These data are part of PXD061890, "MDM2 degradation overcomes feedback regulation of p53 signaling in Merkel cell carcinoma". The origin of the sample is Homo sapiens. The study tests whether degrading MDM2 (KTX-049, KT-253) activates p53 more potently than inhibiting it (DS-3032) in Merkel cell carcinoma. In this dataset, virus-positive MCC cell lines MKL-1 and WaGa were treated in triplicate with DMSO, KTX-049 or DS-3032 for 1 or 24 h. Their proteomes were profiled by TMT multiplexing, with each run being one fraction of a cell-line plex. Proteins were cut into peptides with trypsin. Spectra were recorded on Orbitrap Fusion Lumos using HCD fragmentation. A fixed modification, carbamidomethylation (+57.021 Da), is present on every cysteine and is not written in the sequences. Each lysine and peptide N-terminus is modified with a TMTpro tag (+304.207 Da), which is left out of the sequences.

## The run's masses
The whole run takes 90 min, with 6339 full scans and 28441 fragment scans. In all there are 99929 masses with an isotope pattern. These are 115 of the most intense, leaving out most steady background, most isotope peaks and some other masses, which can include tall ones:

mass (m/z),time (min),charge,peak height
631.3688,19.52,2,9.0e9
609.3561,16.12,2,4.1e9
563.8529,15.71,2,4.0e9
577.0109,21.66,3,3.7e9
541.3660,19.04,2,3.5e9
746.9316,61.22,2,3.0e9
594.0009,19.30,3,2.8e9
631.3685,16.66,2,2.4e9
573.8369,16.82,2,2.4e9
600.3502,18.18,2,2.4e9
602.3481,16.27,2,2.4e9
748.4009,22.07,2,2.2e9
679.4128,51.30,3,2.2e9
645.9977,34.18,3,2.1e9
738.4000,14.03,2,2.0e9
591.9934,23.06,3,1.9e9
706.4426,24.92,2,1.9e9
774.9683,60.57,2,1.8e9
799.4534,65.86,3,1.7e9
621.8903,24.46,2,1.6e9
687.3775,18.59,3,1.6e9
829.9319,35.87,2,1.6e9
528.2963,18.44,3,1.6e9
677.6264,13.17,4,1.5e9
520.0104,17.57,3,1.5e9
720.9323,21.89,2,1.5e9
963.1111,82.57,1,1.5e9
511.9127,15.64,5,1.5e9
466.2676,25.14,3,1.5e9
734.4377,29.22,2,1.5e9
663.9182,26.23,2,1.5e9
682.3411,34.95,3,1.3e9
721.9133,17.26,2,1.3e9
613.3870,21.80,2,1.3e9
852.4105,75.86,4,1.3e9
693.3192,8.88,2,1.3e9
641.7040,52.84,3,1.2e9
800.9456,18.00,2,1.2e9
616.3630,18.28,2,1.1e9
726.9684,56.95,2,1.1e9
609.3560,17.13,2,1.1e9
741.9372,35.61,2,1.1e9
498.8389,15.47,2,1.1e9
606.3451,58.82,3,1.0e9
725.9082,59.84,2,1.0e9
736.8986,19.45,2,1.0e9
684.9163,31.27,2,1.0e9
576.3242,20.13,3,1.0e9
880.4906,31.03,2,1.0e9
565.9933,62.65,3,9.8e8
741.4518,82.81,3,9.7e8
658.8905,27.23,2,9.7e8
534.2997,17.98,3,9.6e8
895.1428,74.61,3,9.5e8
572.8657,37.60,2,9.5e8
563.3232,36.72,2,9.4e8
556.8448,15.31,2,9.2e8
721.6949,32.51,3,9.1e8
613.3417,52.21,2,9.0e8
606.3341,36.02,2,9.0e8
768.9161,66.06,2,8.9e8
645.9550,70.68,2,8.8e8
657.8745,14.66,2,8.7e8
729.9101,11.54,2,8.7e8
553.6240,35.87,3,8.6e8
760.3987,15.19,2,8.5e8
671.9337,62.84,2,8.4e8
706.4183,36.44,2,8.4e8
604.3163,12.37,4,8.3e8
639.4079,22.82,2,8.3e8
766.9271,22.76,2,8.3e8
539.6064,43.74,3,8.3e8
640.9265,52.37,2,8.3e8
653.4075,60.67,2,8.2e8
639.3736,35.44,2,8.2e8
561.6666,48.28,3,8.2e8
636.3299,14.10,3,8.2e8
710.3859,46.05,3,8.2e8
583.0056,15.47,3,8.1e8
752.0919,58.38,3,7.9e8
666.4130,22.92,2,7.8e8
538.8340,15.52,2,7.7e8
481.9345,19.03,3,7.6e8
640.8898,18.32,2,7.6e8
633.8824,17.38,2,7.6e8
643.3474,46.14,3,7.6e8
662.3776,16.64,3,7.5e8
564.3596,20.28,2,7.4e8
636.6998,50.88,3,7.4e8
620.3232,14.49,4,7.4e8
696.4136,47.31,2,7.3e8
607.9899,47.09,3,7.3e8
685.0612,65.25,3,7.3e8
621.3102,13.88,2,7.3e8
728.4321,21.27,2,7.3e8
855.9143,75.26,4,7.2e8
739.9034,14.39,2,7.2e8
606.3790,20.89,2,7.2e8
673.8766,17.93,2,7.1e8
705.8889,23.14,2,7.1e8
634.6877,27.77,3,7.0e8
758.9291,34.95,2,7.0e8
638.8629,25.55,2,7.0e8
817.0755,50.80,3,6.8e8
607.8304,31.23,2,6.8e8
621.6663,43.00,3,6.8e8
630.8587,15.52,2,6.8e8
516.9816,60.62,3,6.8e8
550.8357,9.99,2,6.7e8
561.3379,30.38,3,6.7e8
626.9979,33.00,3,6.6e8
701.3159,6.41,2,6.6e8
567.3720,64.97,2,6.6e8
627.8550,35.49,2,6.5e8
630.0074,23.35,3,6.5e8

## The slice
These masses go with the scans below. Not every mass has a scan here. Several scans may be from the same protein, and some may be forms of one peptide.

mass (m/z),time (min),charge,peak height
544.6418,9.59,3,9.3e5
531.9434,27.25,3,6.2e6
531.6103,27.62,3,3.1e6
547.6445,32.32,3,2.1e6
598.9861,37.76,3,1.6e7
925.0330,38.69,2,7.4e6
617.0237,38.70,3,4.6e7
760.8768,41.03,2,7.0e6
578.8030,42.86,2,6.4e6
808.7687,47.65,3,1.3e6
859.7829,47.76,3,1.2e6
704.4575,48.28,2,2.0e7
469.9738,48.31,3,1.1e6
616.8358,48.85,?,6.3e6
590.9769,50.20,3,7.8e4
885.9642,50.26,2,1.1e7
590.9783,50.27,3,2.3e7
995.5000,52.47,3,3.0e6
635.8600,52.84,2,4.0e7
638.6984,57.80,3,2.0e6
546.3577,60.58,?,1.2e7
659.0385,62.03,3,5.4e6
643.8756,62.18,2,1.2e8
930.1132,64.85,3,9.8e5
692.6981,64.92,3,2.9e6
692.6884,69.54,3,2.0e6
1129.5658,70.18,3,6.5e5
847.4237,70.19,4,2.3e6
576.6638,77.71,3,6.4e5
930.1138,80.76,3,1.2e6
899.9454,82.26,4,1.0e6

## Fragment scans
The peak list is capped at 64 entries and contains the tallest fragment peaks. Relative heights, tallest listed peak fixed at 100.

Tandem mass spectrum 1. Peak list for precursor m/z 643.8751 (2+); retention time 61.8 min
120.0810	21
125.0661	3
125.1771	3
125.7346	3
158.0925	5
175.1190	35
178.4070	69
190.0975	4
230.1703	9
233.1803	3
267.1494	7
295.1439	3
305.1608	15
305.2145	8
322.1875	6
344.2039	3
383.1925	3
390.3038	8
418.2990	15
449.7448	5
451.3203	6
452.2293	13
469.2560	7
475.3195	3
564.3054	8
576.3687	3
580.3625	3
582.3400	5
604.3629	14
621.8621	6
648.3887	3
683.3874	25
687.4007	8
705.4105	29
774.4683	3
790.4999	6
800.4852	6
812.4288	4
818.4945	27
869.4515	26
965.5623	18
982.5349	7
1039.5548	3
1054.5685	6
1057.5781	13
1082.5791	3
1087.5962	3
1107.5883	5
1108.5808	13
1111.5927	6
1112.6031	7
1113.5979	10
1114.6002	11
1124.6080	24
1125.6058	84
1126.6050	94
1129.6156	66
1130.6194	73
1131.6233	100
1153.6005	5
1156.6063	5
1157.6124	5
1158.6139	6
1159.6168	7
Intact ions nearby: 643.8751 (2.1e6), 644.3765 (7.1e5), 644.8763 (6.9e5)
Suggested sequence: IGETIFFR
How sure: 0.99
Source protein: NADH-cytochrome b5 reductase 2 (CYB5R2, Q6BCY4)
Ions assigned: 175.1190 is y1, 322.1875 is y2, 469.2560 is y3, 582.3400 is y4, 683.3874 is y5, 812.4288 is y6, 869.4515 is y7, 418.2990 is b1, 475.3195 is b2, 604.3629 is b3, 705.4105 is b4, 818.4945 is b5, 965.5623 is b6, 158.0925 is y1-NH3, 305.1608 is y2-NH3, 452.2293 is y3-NH3, 687.4007 is b4-H2O, 800.4852 is b5-H2O, 390.3038 is a1, 576.3687 is a3, 790.4999 is a5, 120.0810 is imm. F, 305.2145 is cleaved tag

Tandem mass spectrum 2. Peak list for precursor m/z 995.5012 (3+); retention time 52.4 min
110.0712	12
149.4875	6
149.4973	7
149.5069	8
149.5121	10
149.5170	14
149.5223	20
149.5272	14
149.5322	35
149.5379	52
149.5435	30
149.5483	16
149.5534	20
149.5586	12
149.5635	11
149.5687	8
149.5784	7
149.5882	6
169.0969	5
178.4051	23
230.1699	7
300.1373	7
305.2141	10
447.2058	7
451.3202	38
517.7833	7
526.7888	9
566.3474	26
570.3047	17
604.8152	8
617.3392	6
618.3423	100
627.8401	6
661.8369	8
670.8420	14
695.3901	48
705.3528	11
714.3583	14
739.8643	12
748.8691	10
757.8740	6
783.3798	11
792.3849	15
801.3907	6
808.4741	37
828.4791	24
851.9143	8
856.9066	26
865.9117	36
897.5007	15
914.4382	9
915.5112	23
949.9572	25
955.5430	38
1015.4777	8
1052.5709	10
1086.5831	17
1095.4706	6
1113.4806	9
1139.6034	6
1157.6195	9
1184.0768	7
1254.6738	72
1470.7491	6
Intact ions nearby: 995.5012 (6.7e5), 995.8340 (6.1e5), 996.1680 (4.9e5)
Suggested sequence: PTDPLSHSSNSSSEPAMFIEDK
How sure: 0.99
Source protein: ATPase WRNIP1 (WRNIP1, Q96S55)
Ions assigned: 451.3202 is y1, 566.3474 is y2, 695.3901 is y3, 808.4741 is y4, 955.5430 is y5, 1086.5831 is y6, 1157.6195 is y7, 1254.6738 is y8, 627.8401 is y8++, 1470.7491 is y10, 1184.0768 is y19++, 618.3423 is b3, 828.4791 is b5, 915.5112 is b6, 1052.5709 is b7, 526.7888 is b7++, 1139.6034 is b8, 570.3047 is b8++, 670.8420 is b10++, 714.3583 is b11++, 757.8740 is b12++, 801.3907 is b13++, 865.9117 is b14++, 914.4382 is b15++, 949.9572 is b16++, 1015.4777 is b17++, 897.5007 is b6-H2O, 517.7833 is b7-H2O++, 604.8152 is b9-H2O++, 661.8369 is b10-H2O++, 705.3528 is b11-H2O++, 748.8691 is b12-H2O++, 792.3849 is b13-H2O++, 856.9066 is b14-H2O++, 169.0969 is int PA, 300.1373 is int PAM, 447.2058 is int PAMF, 110.0712 is imm. H, 305.2141 is cleaved tag

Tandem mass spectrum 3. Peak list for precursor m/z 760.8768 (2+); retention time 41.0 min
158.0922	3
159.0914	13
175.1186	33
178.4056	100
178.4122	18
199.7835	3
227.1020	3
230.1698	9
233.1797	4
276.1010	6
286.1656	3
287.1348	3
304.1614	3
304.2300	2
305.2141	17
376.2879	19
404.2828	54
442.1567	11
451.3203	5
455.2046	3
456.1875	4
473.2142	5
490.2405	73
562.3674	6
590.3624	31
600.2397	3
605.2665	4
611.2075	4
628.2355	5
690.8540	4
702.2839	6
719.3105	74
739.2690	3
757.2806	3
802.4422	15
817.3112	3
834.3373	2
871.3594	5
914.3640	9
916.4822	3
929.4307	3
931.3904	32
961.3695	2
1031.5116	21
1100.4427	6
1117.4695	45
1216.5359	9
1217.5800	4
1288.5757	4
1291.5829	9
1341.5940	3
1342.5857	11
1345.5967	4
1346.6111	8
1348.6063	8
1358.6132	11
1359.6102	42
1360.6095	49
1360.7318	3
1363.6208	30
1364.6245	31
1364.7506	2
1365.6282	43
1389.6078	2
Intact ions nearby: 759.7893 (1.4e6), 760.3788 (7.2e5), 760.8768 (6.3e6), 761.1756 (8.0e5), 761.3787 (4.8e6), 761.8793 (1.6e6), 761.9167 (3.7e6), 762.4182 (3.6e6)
Suggested sequence: VWPDNDWER
How sure: 0.99
Source protein: U11/U12 small nuclear ribonucleoprotein 35 kDa protein (SNRNP35, Q16560)
Ions assigned: 175.1186 is y1, 304.1614 is y2, 490.2405 is y3, 605.2665 is y4, 719.3105 is y5, 834.3373 is y6, 931.3904 is y7, 1117.4695 is y8, 404.2828 is b1, 590.3624 is b2, 802.4422 is b4, 916.4822 is b5, 1031.5116 is b6, 1217.5800 is b7, 158.0922 is y1-NH3, 287.1348 is y2-NH3, 473.2142 is y3-NH3, 702.2839 is y5-NH3, 817.3112 is y6-NH3, 914.3640 is y7-NH3, 1100.4427 is y8-NH3, 376.2879 is a1, 562.3674 is a2, 442.1567 is int PDND, 628.2355 is int PDNDW, 757.2806 is int PDNDWE, 159.0914 is imm. W, 305.2141 is cleaved tag

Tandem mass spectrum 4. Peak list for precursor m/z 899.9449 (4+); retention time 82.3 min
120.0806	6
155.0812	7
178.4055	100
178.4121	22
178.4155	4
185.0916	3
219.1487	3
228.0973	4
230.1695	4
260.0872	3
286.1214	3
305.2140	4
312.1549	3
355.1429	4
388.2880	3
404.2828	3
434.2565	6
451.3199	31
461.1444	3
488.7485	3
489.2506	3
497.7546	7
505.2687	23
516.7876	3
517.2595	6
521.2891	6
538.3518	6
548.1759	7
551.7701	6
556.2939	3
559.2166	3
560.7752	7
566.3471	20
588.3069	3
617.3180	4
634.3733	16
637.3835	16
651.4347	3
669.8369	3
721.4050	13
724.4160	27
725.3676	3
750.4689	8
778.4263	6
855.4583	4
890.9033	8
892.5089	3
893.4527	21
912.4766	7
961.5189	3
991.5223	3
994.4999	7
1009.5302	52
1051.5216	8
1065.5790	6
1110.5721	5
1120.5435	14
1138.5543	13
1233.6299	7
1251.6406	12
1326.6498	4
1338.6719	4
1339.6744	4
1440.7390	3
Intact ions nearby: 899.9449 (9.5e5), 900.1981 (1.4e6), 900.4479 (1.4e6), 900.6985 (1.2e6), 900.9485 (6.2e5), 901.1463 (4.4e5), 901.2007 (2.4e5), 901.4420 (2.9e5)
Suggested sequence: ESLSGDTGSLSCDNALFVIDTTPGMSADK
How sure: 0.99
Source protein: Deoxynucleotidyltransferase terminal-interacting protein 2 (DNTTIP2, Q5QJE6)
Ions assigned: 451.3199 is y1, 566.3471 is y2, 637.3835 is y3, 724.4160 is y4, 855.4583 is y5, 912.4766 is y6, 1009.5302 is y7, 505.2687 is y7++, 1110.5721 is y8, 1326.6498 is y10, 434.2565 is b1, 521.2891 is b2, 634.3733 is b3, 721.4050 is b4, 778.4263 is b5, 893.4527 is b6, 994.4999 is b7, 1051.5216 is b8, 1138.5543 is b9, 1251.6406 is b10, 1338.6719 is b11, 991.5223 is y7-H2O, 1120.5435 is b9-H2O, 1233.6299 is b10-H2O, 155.0812 is int PG, 260.0872 is int SGD, 286.1214 is int PGM, 461.1444 is int CDNA, 559.2166 is int PGMSAD, 120.0806 is imm. F, 305.2140 is cleaved tag, 1339.6744 is b11 M+1

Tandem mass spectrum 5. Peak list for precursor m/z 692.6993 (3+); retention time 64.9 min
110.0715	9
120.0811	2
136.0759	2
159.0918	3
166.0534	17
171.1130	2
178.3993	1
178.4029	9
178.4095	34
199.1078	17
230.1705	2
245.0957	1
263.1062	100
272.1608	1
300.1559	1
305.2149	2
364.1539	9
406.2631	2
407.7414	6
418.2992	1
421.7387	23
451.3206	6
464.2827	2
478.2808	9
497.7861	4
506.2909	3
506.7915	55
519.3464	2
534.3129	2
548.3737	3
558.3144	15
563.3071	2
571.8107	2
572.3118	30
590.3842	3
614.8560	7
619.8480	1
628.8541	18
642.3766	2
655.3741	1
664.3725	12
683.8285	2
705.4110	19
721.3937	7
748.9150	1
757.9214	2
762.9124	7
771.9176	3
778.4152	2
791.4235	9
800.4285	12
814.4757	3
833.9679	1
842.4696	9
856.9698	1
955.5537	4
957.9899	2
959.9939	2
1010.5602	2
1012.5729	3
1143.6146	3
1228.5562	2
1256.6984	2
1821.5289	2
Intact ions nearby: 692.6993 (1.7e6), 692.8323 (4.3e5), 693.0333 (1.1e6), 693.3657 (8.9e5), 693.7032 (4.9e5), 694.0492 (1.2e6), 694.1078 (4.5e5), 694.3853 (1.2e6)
Suggested sequence: TLADHLGMIAGGTGITPM(ox)
How sure: 0.99
Source protein: NADH-cytochrome b5 reductase 2 (CYB5R2, Q6BCY4)
Ions assigned: 166.0534 is y1, 263.1062 is y2, 364.1539 is y3, 406.2631 is b1, 519.3464 is b2, 590.3842 is b3, 705.4110 is b4, 842.4696 is b5, 421.7387 is b5++, 955.5537 is b6, 478.2808 is b6++, 1012.5729 is b7, 506.7915 is b7++, 1143.6146 is b8, 572.3118 is b8++, 1256.6984 is b9, 628.8541 is b9++, 664.3725 is b10++, 721.3937 is b12++, 771.9176 is b13++, 800.4285 is b14++, 856.9698 is b15++, 199.1078 is y2-CH4SO, 245.0957 is y2-H2O, 300.1559 is y3-CH4SO, 497.7861 is b7-H2O++, 563.3071 is b8-H2O++, 619.8480 is b9-H2O++, 762.9124 is b13-H2O++, 791.4235 is b14-H2O++, 814.4757 is a5, 171.1130 is int LG, 272.1608 is int TGI, 110.0715 is imm. H, 305.2149 is cleaved tag

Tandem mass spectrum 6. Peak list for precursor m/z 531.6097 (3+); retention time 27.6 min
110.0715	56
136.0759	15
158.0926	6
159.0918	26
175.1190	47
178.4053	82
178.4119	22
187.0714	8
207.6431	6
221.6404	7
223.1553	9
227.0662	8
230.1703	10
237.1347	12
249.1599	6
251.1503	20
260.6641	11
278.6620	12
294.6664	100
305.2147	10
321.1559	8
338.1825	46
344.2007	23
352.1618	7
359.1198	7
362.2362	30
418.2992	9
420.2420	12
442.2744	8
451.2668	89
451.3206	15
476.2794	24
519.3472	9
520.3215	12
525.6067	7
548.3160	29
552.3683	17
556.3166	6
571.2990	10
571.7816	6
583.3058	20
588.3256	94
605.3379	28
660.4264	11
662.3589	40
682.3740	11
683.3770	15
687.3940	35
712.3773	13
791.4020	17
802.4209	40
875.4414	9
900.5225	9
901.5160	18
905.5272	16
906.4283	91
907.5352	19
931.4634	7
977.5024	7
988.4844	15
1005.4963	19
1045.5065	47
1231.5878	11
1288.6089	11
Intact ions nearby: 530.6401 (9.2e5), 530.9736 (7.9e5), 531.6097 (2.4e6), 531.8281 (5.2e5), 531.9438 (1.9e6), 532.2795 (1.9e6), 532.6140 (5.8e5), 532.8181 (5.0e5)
Suggested sequence: GWGGEDVHLYR
How sure: 0.99
Source protein: Chondroitin sulfate N-acetylgalactosaminyltransferase 1 (CSGALNACT1, Q8TDX6) (or a close relative)
Ions assigned: 175.1190 is y1, 338.1825 is y2, 451.2668 is y3, 588.3256 is y4, 294.6664 is y4++, 687.3940 is y5, 344.2007 is y5++, 802.4209 is y6, 931.4634 is y7, 988.4844 is y8, 1045.5065 is y9, 1231.5878 is y10, 362.2362 is b1, 548.3160 is b2, 605.3379 is b3, 662.3589 is b4, 791.4020 is b5, 906.4283 is b6, 1005.4963 is b7, 571.7816 is b8++, 158.0926 is y1-NH3, 321.1559 is y2-NH3, 571.2990 is y4-NH3, 520.3215 is a2, 977.5024 is a7, 525.6067 is parent-H2O+++, 187.0714 is int GE, 223.1553 is int HL-CO, 237.1347 is int VH, 251.1503 is int HL, 352.1618 is int DVH, 359.1198 is int GGED, 110.0715 is imm. H, 136.0759 is imm. Y, 159.0918 is imm. W, 305.2147 is cleaved tag

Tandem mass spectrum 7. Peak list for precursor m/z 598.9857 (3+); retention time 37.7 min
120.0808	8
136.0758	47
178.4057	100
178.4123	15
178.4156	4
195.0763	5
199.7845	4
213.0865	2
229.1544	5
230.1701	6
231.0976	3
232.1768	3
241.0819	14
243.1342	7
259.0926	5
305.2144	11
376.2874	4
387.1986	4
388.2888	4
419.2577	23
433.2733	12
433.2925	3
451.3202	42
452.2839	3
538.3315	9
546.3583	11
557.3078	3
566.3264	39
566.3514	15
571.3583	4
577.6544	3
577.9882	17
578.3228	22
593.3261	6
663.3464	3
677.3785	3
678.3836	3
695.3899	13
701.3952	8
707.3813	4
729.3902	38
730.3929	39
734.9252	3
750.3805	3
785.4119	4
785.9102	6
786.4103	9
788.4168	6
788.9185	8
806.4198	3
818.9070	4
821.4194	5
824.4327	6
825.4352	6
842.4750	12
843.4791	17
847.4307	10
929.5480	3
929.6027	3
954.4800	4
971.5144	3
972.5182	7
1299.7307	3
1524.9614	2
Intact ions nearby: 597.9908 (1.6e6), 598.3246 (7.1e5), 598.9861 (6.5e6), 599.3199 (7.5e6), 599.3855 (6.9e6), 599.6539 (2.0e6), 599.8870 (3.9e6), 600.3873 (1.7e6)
Suggested sequence: NFYLEEEDK
How sure: 0.99
Source protein: Deoxynucleotidyltransferase terminal-interacting protein 2 (DNTTIP2, Q5QJE6)
Ions assigned: 451.3202 is y1, 566.3514 is y2, 695.3899 is y3, 824.4327 is y4, 419.2577 is b1, 566.3264 is b2, 729.3902 is b3, 842.4750 is b4, 971.5144 is b5, 677.3785 is y3-H2O, 806.4198 is y4-H2O, 538.3315 is a2, 701.3952 is a3, 120.0808 is imm. F, 136.0758 is imm. Y, 305.2144 is cleaved tag, 825.4352 is y4 M+1

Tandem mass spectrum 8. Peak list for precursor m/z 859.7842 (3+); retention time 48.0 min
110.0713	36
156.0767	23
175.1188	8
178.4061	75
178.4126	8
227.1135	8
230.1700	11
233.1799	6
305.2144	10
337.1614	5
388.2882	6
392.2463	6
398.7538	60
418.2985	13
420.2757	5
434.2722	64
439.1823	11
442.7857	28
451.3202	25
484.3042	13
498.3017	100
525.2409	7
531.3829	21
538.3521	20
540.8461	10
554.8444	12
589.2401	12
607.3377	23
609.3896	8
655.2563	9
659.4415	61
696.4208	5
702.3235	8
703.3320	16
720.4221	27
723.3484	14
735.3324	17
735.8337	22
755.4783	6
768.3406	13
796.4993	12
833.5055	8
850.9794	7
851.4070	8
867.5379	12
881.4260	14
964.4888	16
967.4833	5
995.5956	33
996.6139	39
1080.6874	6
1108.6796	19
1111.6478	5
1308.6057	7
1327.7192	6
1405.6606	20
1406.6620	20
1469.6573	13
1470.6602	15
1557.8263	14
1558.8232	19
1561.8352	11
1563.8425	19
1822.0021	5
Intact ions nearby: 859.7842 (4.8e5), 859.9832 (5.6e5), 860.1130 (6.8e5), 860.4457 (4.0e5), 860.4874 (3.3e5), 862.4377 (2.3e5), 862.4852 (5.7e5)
Suggested sequence: LIQHAQIPPEDSEIITNM(ox)AH
How sure: 0.99
Source protein: Syntaxin-binding protein 1 (STXBP1, P61764)
Ions assigned: 156.0767 is y1, 227.1135 is y2, 589.2401 is y5, 702.3235 is y6, 1469.6573 is y13, 735.3324 is y13++, 418.2985 is b1, 531.3829 is b2, 659.4415 is b3, 796.4993 is b4, 398.7538 is b4++, 867.5379 is b5, 434.2722 is b5++, 995.5956 is b6, 498.3017 is b6++, 1108.6796 is b7, 554.8444 is b7++, 525.2409 is y5-CH4SO, 967.4833 is y9-CH4SO, 1308.6057 is y12-CH4SO, 1405.6606 is y13-CH4SO, 703.3320 is y13-CH4SO++, 1080.6874 is a7, 337.1614 is int QHA, 439.1823 is int PPED, 655.2563 is int PPEDSE, 110.0713 is imm. H, 305.2144 is cleaved tag, 735.8337 is y13++ M+1, 1406.6620 is y13-CH4SO M+1, 1470.6602 is y13 M+1

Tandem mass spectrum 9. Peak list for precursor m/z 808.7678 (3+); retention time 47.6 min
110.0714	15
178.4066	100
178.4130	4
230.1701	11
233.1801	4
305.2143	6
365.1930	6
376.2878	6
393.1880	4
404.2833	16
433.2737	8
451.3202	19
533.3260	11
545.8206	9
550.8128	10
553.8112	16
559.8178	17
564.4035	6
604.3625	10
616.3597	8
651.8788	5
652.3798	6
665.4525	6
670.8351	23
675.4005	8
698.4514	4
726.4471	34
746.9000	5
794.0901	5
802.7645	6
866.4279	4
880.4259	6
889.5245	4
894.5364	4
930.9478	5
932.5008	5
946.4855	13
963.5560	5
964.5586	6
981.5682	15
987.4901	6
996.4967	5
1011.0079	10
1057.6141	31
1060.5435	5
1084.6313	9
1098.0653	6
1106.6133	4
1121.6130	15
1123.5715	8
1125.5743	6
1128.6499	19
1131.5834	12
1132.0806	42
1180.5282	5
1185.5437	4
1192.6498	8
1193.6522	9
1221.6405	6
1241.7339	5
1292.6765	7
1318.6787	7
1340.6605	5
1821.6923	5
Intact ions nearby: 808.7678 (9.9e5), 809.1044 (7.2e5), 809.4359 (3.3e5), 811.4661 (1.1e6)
Suggested sequence: VEAAQETVADYQQTIK with a sodium ion in place of a proton (+21.982 Da) (unlocalised)
How sure: 0.90
Source protein: Dynactin subunit 1 (DCTN1, Q14203)
Ions assigned: 451.3202 is y1, 564.4035 is y2, 665.4525 is y3, 1084.6313 is y6, 1221.6405 is y7, 1292.6765 is y8, 746.9000 is y10++, 946.4855 is y14++, 1011.0079 is y15++, 404.2833 is b1, 533.3260 is b2, 604.3625 is b3, 675.4005 is b4, 932.5008 is b6, 1340.6605 is b10, 376.2878 is a1, 802.7645 is parent-H2O+++, 305.2143 is cleaved tag

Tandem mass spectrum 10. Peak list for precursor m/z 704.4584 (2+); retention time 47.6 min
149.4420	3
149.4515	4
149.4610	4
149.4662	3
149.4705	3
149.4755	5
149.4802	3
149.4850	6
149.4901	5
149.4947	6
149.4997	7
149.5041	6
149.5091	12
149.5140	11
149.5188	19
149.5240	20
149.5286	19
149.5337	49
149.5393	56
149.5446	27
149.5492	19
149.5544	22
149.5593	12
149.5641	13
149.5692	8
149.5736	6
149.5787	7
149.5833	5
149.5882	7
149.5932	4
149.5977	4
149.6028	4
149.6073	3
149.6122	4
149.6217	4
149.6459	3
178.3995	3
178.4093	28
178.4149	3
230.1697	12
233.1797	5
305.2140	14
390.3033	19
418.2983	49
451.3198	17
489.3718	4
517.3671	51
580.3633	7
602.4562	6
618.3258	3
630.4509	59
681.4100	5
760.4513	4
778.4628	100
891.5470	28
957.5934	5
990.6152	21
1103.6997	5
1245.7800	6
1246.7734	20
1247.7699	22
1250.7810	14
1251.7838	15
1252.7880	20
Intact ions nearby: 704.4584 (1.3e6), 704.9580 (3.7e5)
Suggested sequence: IVLPTEK
How sure: 0.99
Source protein: Deoxynucleotidyltransferase terminal-interacting protein 2 (DNTTIP2, Q5QJE6)
Ions assigned: 451.3198 is y1, 580.3633 is y2, 681.4100 is y3, 778.4628 is y4, 891.5470 is y5, 990.6152 is y6, 418.2983 is b1, 517.3671 is b2, 630.4509 is b3, 957.5934 is b6, 760.4513 is y4-H2O, 390.3033 is a1, 489.3718 is a2, 602.4562 is a3, 305.2140 is cleaved tag

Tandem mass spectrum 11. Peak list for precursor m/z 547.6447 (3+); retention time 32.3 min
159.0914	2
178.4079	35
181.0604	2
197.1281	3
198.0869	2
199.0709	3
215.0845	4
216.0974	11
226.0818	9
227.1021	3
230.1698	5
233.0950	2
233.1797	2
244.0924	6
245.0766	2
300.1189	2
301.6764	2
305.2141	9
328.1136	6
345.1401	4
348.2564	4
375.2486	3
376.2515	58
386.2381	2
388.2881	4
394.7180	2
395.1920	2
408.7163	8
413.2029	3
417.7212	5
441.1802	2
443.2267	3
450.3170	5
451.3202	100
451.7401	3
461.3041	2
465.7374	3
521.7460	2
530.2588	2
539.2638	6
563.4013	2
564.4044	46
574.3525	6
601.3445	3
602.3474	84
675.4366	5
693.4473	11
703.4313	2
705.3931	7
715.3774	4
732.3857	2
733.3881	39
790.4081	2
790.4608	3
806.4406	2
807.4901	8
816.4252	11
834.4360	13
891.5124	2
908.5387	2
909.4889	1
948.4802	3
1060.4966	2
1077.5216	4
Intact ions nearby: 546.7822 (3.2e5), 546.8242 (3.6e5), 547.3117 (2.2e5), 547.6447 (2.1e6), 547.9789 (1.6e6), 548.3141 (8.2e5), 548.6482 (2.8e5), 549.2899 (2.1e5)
Suggested sequence: APEMTNELK
How sure: 0.99
Source protein: Deoxynucleotidyltransferase terminal-interacting protein 2 (DNTTIP2, Q5QJE6)
Ions assigned: 451.3202 is y1, 564.4044 is y2, 693.4473 is y3, 807.4901 is y4, 908.5387 is y5, 376.2515 is b1, 602.3474 is b3, 733.3881 is b4, 834.4360 is b5, 948.4802 is b6, 1077.5216 is b7, 675.4366 is y3-H2O, 790.4608 is y4-NH3, 891.5124 is y5-NH3, 715.3774 is b4-H2O, 816.4252 is b5-H2O, 1060.4966 is b7-NH3, 348.2564 is a1, 574.3525 is a3, 705.3931 is a4, 806.4406 is a5, 198.0869 is int TN-H2O, 215.0845 is int MT-H2O, 216.0974 is int TN, 226.0818 is int NE-H2O, 227.1021 is int PE, 233.0950 is int MT, 244.0924 is int NE, 345.1401 is int TNE, 305.2141 is cleaved tag

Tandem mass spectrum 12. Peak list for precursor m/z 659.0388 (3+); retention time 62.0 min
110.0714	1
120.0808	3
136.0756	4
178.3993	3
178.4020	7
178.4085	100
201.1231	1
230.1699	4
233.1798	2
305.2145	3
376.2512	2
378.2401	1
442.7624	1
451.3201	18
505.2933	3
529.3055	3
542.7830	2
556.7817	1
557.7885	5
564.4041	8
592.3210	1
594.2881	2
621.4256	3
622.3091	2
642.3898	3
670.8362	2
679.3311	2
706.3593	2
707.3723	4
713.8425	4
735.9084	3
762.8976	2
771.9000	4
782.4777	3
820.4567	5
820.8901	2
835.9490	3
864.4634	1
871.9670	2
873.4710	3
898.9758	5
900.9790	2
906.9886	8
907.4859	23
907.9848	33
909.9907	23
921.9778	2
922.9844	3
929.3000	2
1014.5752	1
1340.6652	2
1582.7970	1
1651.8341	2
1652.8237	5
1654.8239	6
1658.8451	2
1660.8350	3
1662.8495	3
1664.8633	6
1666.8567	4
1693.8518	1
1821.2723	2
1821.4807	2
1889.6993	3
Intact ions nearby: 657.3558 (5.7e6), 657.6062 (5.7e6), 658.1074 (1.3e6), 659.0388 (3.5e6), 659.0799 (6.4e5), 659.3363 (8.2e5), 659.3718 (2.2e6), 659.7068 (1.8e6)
Suggested sequence: AESLQQEVEALK + a sodium ion in place of a proton (+21.982 Da) (site open)
How sure: 0.40
Source protein: Dynactin subunit 1 (DCTN1, Q14203), if the peptide is right
Ions assigned: 451.3201 is y1, 564.4041 is y2, 1014.5752 is y6, 735.9084 is y10++, 376.2512 is b1, 505.2933 is b2, 592.3210 is b3, 1340.6652 is b9, 305.2145 is cleaved tag

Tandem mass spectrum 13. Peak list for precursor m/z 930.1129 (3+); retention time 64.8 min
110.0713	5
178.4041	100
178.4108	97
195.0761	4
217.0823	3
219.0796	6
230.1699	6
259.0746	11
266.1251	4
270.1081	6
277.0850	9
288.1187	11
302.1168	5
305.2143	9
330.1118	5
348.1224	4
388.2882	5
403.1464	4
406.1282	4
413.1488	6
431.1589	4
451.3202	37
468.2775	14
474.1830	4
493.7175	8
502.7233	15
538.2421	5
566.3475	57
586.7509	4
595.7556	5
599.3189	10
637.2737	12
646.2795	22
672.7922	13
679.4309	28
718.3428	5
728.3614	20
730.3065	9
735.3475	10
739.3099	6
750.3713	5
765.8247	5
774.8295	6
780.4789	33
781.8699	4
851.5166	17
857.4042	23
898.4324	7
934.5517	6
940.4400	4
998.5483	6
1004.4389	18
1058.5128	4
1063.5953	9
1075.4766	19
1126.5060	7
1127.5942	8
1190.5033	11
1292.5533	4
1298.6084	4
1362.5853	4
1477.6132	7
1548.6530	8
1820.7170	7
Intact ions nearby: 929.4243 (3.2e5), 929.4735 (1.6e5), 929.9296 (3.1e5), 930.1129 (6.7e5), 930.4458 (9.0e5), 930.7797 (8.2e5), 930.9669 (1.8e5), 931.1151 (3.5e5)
Suggested sequence: YMEEM(ox)ADTADAIEM(ox)ATLDK
How sure: 0.99
Source protein: Dynactin subunit 1 (DCTN1, Q14203)
Ions assigned: 451.3202 is y1, 566.3475 is y2, 679.4309 is y3, 780.4789 is y4, 851.5166 is y5, 998.5483 is y6, 1127.5942 is y7, 468.2775 is b1, 599.3189 is b2, 728.3614 is b3, 857.4042 is b4, 1004.4389 is b5, 1075.4766 is b6, 1190.5033 is b7, 1362.5853 is b9, 1477.6132 is b10, 1548.6530 is b11, 934.5517 is y6-CH4SO, 1063.5953 is y7-CH4SO, 940.4400 is b5-CH4SO, 1126.5060 is b7-CH4SO, 270.1081 is int ADT-H2O, 288.1187 is int ADT, 330.1118 is int EM(ox)A-H2O, 348.1224 is int EM(ox)A, 403.1464 is int DTAD, 406.1282 is int EEM(ox), 305.2143 is cleaved tag

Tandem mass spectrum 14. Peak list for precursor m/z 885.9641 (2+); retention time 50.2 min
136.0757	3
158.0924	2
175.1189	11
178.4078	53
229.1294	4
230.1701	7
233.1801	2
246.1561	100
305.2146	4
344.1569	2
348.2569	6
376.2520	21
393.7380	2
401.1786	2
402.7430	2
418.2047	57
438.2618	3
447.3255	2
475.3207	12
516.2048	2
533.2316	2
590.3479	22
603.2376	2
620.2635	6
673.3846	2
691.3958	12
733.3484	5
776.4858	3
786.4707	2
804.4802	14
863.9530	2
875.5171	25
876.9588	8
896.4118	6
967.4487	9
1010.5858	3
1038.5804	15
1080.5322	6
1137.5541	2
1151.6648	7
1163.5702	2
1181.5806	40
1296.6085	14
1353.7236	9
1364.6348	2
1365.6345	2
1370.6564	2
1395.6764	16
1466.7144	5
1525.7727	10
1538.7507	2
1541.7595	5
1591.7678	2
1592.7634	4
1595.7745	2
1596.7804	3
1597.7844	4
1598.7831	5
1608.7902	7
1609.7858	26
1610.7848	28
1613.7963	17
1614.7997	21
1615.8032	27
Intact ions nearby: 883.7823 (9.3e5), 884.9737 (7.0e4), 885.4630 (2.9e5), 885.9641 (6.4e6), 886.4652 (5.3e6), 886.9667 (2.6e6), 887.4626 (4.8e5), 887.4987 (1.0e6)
Suggested sequence: AVDTLAYLSDGDAR
How sure: 0.99
Source protein: ATPase WRNIP1 (WRNIP1, Q96S55)
Ions assigned: 175.1189 is y1, 246.1561 is y2, 418.2047 is y4, 533.2316 is y5, 620.2635 is y6, 733.3484 is y7, 896.4118 is y8, 967.4487 is y9, 1080.5322 is y10, 1181.5806 is y11, 1296.6085 is y12, 1395.6764 is y13, 376.2520 is b1, 475.3207 is b2, 590.3479 is b3, 691.3958 is b4, 804.4802 is b5, 875.5171 is b6, 1038.5804 is b7, 1151.6648 is b8, 1353.7236 is b10, 1525.7727 is b12, 158.0924 is y1-NH3, 229.1294 is y2-NH3, 344.1569 is y3-NH3, 401.1786 is y4-NH3, 516.2048 is y5-NH3, 603.2376 is y6-NH3, 1163.5702 is y11-H2O, 673.3846 is b4-H2O, 786.4707 is b5-H2O, 348.2569 is a1, 447.3255 is a2, 776.4858 is a5, 1010.5858 is a7, 876.9588 is parent-H2O++, 136.0757 is imm. Y, 305.2146 is cleaved tag

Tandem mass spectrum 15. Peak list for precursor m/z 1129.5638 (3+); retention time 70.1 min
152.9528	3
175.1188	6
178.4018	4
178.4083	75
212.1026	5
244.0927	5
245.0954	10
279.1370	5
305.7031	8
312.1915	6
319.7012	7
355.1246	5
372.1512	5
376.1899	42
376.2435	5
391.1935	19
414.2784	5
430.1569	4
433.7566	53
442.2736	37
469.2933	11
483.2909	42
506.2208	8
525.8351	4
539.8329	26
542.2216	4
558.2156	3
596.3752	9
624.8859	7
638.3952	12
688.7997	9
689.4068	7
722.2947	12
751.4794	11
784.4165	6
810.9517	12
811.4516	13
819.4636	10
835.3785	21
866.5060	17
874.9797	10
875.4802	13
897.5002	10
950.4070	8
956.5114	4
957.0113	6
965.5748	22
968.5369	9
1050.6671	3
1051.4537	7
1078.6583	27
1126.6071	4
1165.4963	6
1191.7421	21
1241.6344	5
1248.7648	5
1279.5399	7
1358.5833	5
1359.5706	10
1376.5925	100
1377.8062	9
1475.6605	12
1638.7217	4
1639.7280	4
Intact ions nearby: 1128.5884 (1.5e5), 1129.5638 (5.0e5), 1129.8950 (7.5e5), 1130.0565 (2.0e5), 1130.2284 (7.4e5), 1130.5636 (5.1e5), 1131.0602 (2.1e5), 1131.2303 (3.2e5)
Suggested sequence: HPVIDVLLGEQDQYVPNNTDLSEDSER
How sure: 0.99
Source protein: DNA mismatch repair protein Msh3 (MSH3, P20585)
Ions assigned: 175.1188 is y1, 391.1935 is y3, 506.2208 is y4, 722.2947 is y6, 835.3785 is y7, 950.4070 is y8, 1051.4537 is y9, 1165.4963 is y10, 1279.5399 is y11, 1376.5925 is y12, 688.7997 is y12++, 1475.6605 is y13, 1638.7217 is y14, 442.2736 is b1, 638.3952 is b3, 319.7012 is b3++, 751.4794 is b4, 376.2435 is b4++, 866.5060 is b5, 433.7566 is b5++, 965.5748 is b6, 483.2909 is b6++, 1078.6583 is b7, 539.8329 is b7++, 1191.7421 is b8, 596.3752 is b8++, 1248.7648 is b9, 624.8859 is b9++, 1377.8062 is b10, 689.4068 is b10++, 810.9517 is b12++, 874.9797 is b13++, 956.5114 is b14++, 1358.5833 is y12-H2O, 1359.5706 is y12-NH3, 414.2784 is a1, 1050.6671 is a7, 212.1026 is int PN, 244.0927 is int QD, 372.1512 is int QDQ, 430.1569 is int GEQD, 542.2216 is int PNNTD, 811.4516 is b12++ M+1, 875.4802 is b13++ M+1, 957.0113 is b14++ M+1, 1639.7280 is y14 M+1

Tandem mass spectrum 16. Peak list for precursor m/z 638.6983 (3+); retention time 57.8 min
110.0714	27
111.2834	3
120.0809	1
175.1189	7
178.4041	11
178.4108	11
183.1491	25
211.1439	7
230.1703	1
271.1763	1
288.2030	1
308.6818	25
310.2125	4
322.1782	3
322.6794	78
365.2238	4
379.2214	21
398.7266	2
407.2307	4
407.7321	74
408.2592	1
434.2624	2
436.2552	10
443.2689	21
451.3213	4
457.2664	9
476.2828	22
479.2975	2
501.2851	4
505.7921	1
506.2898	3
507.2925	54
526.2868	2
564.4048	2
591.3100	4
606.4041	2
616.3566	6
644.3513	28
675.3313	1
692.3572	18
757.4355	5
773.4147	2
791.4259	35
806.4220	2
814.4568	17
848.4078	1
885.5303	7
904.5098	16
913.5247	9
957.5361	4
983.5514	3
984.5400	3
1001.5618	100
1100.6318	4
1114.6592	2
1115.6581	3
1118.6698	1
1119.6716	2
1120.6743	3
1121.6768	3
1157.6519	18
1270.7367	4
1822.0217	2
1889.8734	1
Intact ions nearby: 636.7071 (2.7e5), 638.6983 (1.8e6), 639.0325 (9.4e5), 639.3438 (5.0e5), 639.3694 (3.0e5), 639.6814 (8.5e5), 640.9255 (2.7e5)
Suggested sequence: MAHLGVPIVTDSTLR
How sure: 0.99
Source protein: Syntaxin-binding protein 1 (STXBP1, P61764)
Ions assigned: 175.1189 is y1, 288.2030 is y2, 476.2828 is y4, 591.3100 is y5, 692.3572 is y6, 791.4259 is y7, 904.5098 is y8, 1001.5618 is y9, 501.2851 is y9++, 1100.6318 is y10, 1157.6519 is y11, 1270.7367 is y12, 436.2552 is b1, 507.2925 is b2, 644.3513 is b3, 322.6794 is b3++, 757.4355 is b4, 379.2214 is b4++, 814.4568 is b5, 407.7321 is b5++, 913.5247 is b6, 457.2664 is b6++, 505.7921 is b7++, 271.1763 is y2-NH3, 675.3313 is y6-NH3, 773.4147 is y7-H2O, 983.5514 is y9-H2O, 984.5400 is y9-NH3, 398.7266 is b5-H2O++, 408.2592 is a1, 479.2975 is a2, 616.3566 is a3, 885.5303 is a6, 183.1491 is int PI-CO, 211.1439 is int PI, 310.2125 is int VPI, 526.2868 is int PIVTD, 110.0714 is imm. H

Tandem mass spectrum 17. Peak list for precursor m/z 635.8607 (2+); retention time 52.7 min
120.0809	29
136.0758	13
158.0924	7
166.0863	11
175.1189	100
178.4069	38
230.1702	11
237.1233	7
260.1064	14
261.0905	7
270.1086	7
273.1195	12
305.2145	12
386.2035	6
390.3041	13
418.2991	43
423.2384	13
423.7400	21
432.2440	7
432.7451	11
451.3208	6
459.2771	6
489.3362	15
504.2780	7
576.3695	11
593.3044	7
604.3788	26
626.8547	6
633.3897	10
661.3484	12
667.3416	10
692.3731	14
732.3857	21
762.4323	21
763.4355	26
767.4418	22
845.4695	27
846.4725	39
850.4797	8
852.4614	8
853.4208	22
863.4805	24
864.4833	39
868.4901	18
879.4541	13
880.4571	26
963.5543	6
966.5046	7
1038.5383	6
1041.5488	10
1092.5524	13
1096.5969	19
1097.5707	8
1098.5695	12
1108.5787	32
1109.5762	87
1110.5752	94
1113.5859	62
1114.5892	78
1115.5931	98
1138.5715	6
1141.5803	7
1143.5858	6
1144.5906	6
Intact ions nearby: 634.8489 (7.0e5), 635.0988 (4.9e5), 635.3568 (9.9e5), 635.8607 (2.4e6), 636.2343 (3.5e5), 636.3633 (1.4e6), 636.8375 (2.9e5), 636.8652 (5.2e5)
Suggested sequence: LWYTLDR
How sure: 0.99
Source protein: NADH-cytochrome b5 reductase 2 (CYB5R2, Q6BCY4) (or a close relative)
Ions assigned: 175.1189 is y1, 504.2780 is y4, 667.3416 is y5, 853.4208 is y6, 418.2991 is b1, 604.3788 is b2, 767.4418 is b3, 868.4901 is b4, 1096.5969 is b6, 158.0924 is y1-NH3, 273.1195 is y2-NH3, 386.2035 is y3-NH3, 850.4797 is b4-H2O, 963.5543 is b5-H2O, 390.3041 is a1, 626.8547 is parent-H2O++, 136.0758 is imm. Y, 305.2145 is cleaved tag

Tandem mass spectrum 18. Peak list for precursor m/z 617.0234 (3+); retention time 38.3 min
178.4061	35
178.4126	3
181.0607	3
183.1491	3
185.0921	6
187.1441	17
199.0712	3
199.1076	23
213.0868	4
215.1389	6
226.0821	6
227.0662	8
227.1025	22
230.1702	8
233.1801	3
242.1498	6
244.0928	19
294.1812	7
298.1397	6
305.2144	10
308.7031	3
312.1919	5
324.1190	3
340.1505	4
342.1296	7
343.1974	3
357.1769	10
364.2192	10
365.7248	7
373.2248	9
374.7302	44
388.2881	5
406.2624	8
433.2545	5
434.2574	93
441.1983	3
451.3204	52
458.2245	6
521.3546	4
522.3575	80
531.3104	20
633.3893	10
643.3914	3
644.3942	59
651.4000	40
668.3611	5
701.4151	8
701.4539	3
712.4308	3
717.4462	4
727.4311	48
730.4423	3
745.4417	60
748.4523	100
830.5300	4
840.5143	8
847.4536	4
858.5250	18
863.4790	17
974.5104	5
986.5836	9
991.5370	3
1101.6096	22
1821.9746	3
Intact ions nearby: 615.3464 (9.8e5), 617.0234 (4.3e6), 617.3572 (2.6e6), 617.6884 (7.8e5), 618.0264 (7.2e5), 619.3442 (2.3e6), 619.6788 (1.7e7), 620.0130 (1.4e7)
Suggested sequence: EPITLQDPEAK
How sure: 0.99
Source protein: NADH-cytochrome b5 reductase 2 (CYB5R2, Q6BCY4)
Ions assigned: 451.3204 is y1, 522.3575 is y2, 651.4000 is y3, 748.4523 is y4, 374.7302 is y4++, 863.4790 is y5, 991.5370 is y6, 434.2574 is b1, 531.3104 is b2, 644.3942 is b3, 745.4417 is b4, 858.5250 is b5, 986.5836 is b6, 1101.6096 is b7, 633.3893 is y3-H2O, 730.4423 is y4-H2O, 365.7248 is y4-H2O++, 974.5104 is y6-NH3, 727.4311 is b4-H2O, 840.5143 is b5-H2O, 406.2624 is a1, 717.4462 is a4, 830.5300 is a5, 185.0921 is int DP-CO, 187.1441 is int IT-CO, 199.1076 is int PE-CO, 213.0868 is int DP, 215.1389 is int IT, 227.1025 is int PE, 242.1498 is int LQ, 244.0928 is int QD, 294.1812 is int PIT-H2O, 298.1397 is int PEA, 312.1919 is int PIT, 324.1190 is int DPE-H2O, 342.1296 is int DPE, 343.1974 is int TLQ, 357.1769 is int LQD, 458.2245 is int TLQD, 668.3611 is int PITLQD, 305.2144 is cleaved tag

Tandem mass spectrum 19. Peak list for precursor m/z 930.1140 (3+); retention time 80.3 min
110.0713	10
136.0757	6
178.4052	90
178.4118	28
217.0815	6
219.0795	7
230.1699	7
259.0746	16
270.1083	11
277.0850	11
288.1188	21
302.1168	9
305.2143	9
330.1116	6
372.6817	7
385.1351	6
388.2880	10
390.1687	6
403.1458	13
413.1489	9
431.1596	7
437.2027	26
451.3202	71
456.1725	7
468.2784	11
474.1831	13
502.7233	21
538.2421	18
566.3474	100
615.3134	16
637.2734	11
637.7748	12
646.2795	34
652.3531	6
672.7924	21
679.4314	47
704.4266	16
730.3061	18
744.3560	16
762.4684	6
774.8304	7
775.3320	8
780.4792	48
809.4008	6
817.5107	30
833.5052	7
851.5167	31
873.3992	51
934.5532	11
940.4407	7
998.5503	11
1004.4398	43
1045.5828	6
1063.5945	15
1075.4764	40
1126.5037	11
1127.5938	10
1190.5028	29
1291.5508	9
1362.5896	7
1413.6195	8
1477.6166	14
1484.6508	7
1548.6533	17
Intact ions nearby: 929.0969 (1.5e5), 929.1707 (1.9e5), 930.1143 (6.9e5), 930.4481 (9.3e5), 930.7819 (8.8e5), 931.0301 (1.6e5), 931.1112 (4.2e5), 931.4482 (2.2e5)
The same precursor as scan 13, but 16 min later. A modification may sit on another residue here, which would move the fragments between the two sites. The peaks in common include scan 13's b11, y1, y2, y3, y4, y5, y6 and y7.
Suggested sequence: YM(ox)EEMADTADAIEM(ox)ATLDK
How sure: 0.99
Source protein: Dynactin subunit 1 (DCTN1, Q14203)
Ions assigned: 451.3202 is y1, 566.3474 is y2, 679.4314 is y3, 780.4792 is y4, 851.5167 is y5, 998.5503 is y6, 1127.5938 is y7, 468.2784 is b1, 615.3134 is b2, 744.3560 is b3, 873.3992 is b4, 1004.4398 is b5, 1075.4764 is b6, 1190.5028 is b7, 1291.5508 is b8, 1362.5896 is b9, 1477.6166 is b10, 1548.6533 is b11, 762.4684 is y4-H2O, 833.5052 is y5-H2O, 934.5532 is y6-CH4SO, 1063.5945 is y7-CH4SO, 809.4008 is b4-CH4SO, 940.4407 is b5-CH4SO, 1126.5037 is b7-CH4SO, 1413.6195 is b10-CH4SO, 1484.6508 is b11-CH4SO, 217.0815 is int DT, 219.0795 is int M(ox)A, 259.0746 is int M(ox)E-H2O, 270.1083 is int ADT-H2O, 277.0850 is int M(ox)E, 288.1188 is int ADT, 390.1687 is int IEM(ox), 403.1458 is int DTAD, 136.0757 is imm. Y, 305.2143 is cleaved tag

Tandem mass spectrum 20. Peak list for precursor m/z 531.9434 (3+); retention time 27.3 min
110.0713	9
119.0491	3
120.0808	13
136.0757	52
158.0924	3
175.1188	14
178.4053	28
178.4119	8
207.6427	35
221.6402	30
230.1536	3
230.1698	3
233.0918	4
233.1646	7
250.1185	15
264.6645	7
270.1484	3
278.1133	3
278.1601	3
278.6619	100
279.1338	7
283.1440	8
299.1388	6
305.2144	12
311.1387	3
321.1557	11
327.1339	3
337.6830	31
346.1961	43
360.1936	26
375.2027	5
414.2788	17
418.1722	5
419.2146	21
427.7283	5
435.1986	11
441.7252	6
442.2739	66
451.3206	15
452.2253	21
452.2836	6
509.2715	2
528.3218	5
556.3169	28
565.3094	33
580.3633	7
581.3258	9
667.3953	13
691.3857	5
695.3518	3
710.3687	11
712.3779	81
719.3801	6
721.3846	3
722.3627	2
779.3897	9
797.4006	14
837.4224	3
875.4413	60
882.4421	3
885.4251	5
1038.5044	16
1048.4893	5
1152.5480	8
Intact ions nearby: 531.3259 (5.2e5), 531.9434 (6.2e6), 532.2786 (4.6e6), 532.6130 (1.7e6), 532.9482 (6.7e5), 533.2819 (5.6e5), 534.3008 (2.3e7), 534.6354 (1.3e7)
Suggested sequence: HNYYFINYR
How sure: 0.99
Source protein: General transcription factor IIE subunit 1 (GTF2E1, P29083)
Ions assigned: 175.1188 is y1, 452.2253 is y3, 565.3094 is y4, 712.3779 is y5, 875.4413 is y6, 1038.5044 is y7, 1152.5480 is y8, 442.2739 is b1, 221.6402 is b1++, 556.3169 is b2, 278.6619 is b2++, 719.3801 is b3, 360.1936 is b3++, 882.4421 is b4, 441.7252 is b4++, 158.0924 is y1-NH3, 321.1557 is y2-NH3, 435.1986 is y3-NH3, 695.3518 is y5-NH3, 270.1484 is b2-NH3++, 414.2788 is a1, 528.3218 is a2, 691.3857 is a3, 250.1185 is int NY-CO, 278.1133 is int NY, 283.1440 is int YF-CO, 299.1388 is int YY-CO, 311.1387 is int YF, 327.1339 is int YY, 375.2027 is int FIN, 110.0713 is imm. H, 120.0808 is imm. F, 136.0757 is imm. Y, 305.2144 is cleaved tag

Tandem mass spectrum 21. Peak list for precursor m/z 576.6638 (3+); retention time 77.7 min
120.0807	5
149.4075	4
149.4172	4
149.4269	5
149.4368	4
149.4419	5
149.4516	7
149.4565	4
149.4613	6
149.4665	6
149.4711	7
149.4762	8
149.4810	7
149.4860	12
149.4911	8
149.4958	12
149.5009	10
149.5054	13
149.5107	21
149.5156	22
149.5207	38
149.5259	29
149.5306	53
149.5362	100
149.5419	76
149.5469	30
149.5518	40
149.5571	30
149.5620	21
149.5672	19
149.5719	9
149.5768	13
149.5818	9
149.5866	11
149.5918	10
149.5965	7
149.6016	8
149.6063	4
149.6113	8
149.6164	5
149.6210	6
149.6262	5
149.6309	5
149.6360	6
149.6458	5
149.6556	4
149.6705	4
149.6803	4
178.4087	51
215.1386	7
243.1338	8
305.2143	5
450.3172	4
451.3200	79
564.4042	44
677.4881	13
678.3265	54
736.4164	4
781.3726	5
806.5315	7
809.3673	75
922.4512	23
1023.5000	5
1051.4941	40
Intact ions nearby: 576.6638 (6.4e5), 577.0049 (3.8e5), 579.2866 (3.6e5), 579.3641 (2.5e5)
Suggested sequence: EEDMLELLK
How sure: 0.99
Source protein: General transcription factor IIE subunit 1 (GTF2E1, P29083)
Ions assigned: 451.3200 is y1, 564.4042 is y2, 677.4881 is y3, 806.5315 is y4, 678.3265 is b3, 809.3673 is b4, 922.4512 is b5, 1051.4941 is b6, 781.3726 is a4, 1023.5000 is a6, 305.2143 is cleaved tag

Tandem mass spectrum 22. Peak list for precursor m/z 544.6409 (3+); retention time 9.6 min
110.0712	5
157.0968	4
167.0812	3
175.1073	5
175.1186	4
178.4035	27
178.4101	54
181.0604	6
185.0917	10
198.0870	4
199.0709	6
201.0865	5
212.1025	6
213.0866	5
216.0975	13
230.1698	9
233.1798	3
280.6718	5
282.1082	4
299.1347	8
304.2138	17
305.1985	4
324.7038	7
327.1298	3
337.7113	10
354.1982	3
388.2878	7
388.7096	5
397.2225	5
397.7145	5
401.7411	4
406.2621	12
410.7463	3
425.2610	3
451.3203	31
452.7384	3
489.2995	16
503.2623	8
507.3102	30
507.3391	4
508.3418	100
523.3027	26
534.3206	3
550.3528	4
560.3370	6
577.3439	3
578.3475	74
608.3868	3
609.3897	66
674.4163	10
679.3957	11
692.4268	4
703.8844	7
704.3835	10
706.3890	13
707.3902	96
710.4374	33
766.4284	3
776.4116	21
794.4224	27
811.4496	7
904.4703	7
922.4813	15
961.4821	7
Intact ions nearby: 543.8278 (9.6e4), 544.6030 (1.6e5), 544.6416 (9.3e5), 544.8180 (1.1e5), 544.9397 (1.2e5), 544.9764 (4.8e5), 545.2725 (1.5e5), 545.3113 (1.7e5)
Suggested sequence: TTAESQTTGK
How sure: 0.99
Source protein: Deoxynucleotidyltransferase terminal-interacting protein 2 (DNTTIP2, Q5QJE6)
Ions assigned: 451.3203 is y1, 508.3418 is y2, 609.3897 is y3, 305.1985 is y3++, 710.4374 is y4, 406.2621 is b1, 507.3102 is b2, 578.3475 is b3, 707.3902 is b4, 794.4224 is b5, 922.4813 is b6, 692.4268 is y4-H2O, 410.7463 is y5-H2O++, 489.2995 is b2-H2O, 560.3370 is b3-H2O, 776.4116 is b5-H2O, 904.4703 is b6-H2O, 550.3528 is a3, 679.3957 is a4, 766.4284 is a5, 198.0870 is int SQ-H2O, 201.0865 is int AE, 216.0975 is int SQ

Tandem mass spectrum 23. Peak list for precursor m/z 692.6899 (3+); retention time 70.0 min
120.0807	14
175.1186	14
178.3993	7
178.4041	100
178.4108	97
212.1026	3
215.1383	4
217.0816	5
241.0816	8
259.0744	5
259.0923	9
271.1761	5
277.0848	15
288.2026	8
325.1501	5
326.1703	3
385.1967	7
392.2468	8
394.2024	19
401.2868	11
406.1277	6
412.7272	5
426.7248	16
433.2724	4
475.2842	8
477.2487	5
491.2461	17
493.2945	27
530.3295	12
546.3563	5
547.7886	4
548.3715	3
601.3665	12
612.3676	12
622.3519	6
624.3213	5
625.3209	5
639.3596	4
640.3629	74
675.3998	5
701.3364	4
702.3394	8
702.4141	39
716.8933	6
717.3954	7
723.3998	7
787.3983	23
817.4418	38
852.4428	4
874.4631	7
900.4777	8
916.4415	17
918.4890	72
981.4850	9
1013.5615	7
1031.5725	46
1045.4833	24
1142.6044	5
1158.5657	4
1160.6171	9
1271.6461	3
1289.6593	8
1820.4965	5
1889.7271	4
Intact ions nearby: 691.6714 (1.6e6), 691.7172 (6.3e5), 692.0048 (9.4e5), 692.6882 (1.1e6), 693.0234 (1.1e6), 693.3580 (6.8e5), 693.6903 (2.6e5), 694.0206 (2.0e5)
Suggested sequence: STFM(ox)EELTDTAEIIR
How sure: 0.99
Source protein: DNA mismatch repair protein Msh3 (MSH3, P20585)
Ions assigned: 175.1186 is y1, 288.2026 is y2, 401.2868 is y3, 530.3295 is y4, 601.3665 is y5, 702.4141 is y6, 817.4418 is y7, 918.4890 is y8, 1031.5725 is y9, 1160.6171 is y10, 1289.6593 is y11, 392.2468 is b1, 493.2945 is b2, 640.3629 is b3, 787.3983 is b4, 916.4415 is b5, 1045.4833 is b6, 1158.5657 is b7, 271.1761 is y2-NH3, 900.4777 is y8-H2O, 1013.5615 is y9-H2O, 1142.6044 is y10-H2O, 1271.6461 is y11-H2O, 475.2842 is b2-H2O, 622.3519 is b3-H2O, 723.3998 is b4-CH4SO, 852.4428 is b5-CH4SO, 981.4850 is b6-CH4SO, 612.3676 is a3, 215.1383 is int LT, 217.0816 is int TD, 241.0816 is int EE-H2O, 259.0744 is int M(ox)E-H2O, 259.0923 is int EE, 277.0848 is int M(ox)E, 406.1277 is int M(ox)EE, 120.0807 is imm. F

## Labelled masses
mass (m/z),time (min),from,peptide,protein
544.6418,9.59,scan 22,TTAESQTTGK,DNTTIP2
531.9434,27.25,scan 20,HNYYFINYR,GTF2E1
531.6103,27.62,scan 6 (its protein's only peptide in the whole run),GWGGEDVHLYR,CSGALNACT1 (or a close relative) (rests on one peptide)
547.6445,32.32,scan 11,APEMTNELK,DNTTIP2
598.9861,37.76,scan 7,NFYLEEEDK,DNTTIP2
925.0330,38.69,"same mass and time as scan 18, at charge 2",EPITLQDPEAK,CYB5R2
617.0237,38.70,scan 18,EPITLQDPEAK,CYB5R2
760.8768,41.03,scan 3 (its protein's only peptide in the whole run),VWPDNDWER,SNRNP35 (rests on one peptide)
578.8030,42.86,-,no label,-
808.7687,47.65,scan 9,VEAAQETVADYQQTIK with a sodium ion in place of a proton (+21.982 Da); the site is not settled,DCTN1
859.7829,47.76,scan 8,LIQHAQIPPEDSEIITNM(ox)AH,STXBP1
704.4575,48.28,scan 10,IVLPTEK,DNTTIP2
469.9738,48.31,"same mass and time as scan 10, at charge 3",IVLPTEK,DNTTIP2
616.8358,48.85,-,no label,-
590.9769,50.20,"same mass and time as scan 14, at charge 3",AVDTLAYLSDGDAR,WRNIP1
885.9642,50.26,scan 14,AVDTLAYLSDGDAR,WRNIP1
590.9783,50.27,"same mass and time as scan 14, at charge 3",AVDTLAYLSDGDAR,WRNIP1
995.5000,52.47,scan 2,PTDPLSHSSNSSSEPAMFIEDK,WRNIP1
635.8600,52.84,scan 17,LWYTLDR,CYB5R2 (or a close relative)
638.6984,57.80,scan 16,MAHLGVPIVTDSTLR,STXBP1
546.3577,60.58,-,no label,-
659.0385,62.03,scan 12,"AESLQQEVEALK, carrying a sodium ion in place of a proton (+21.982 Da) at an undetermined site (only a guess)","DCTN1, if the peptide is right"
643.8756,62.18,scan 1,IGETIFFR,CYB5R2
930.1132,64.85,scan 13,YMEEM(ox)ADTADAIEM(ox)ATLDK,DCTN1
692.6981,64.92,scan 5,TLADHLGMIAGGTGITPM(ox),CYB5R2
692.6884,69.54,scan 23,STFM(ox)EELTDTAEIIR,MSH3
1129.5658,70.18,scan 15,HPVIDVLLGEQDQYVPNNTDLSEDSER,MSH3
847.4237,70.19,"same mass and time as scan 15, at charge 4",HPVIDVLLGEQDQYVPNNTDLSEDSER,MSH3
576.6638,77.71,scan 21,EEDMLELLK,GTF2E1
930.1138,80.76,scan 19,YM(ox)EEMADTADAIEM(ox)ATLDK,DCTN1
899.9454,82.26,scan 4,ESLSGDTGSLSCDNALFVIDTTPGMSADK,DNTTIP2

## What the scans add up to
- Scans 1, 5, 17 and 18: 4 peptides of NADH-cytochrome b5 reductase 2 (CYB5R2, Q6BCY4). These scans cover residues 7-17, 111-118, 145-162 and 210-216 of its 276 residues. 1 of the peptides could also come from a close relative.
- Scans 2 and 14: 2 peptides of ATPase WRNIP1 (WRNIP1, Q96S55). These scans cover residues 406-441 of its 665 residues.
- Scans 4, 7, 10, 11 and 22: 5 peptides of Deoxynucleotidyltransferase terminal-interacting protein 2 (DNTTIP2, Q5QJE6). These scans cover residues 45-54, 153-159, 473-510 and 650-658 of its 756 residues.
- Scans 8 and 16: 2 peptides of Syntaxin-binding protein 1 (STXBP1, P61764). These scans cover residues 426-457 of its 594 residues.
- Scans 9, 13 and 19: 2 peptides of Dynactin subunit 1 (DCTN1, Q14203). These scans cover residues 293-311 and 503-518 of its 1278 residues. Scan 12 may belong here too.
- Scans 15 and 23: 2 peptides of DNA mismatch repair protein Msh3 (MSH3, P20585). These scans cover residues 864-890 and 950-964 of its 1137 residues.
- Scans 20 and 21: 2 peptides of General transcription factor IIE subunit 1 (GTF2E1, P29083). These scans cover residues 45-53 and 89-97 of its 439 residues.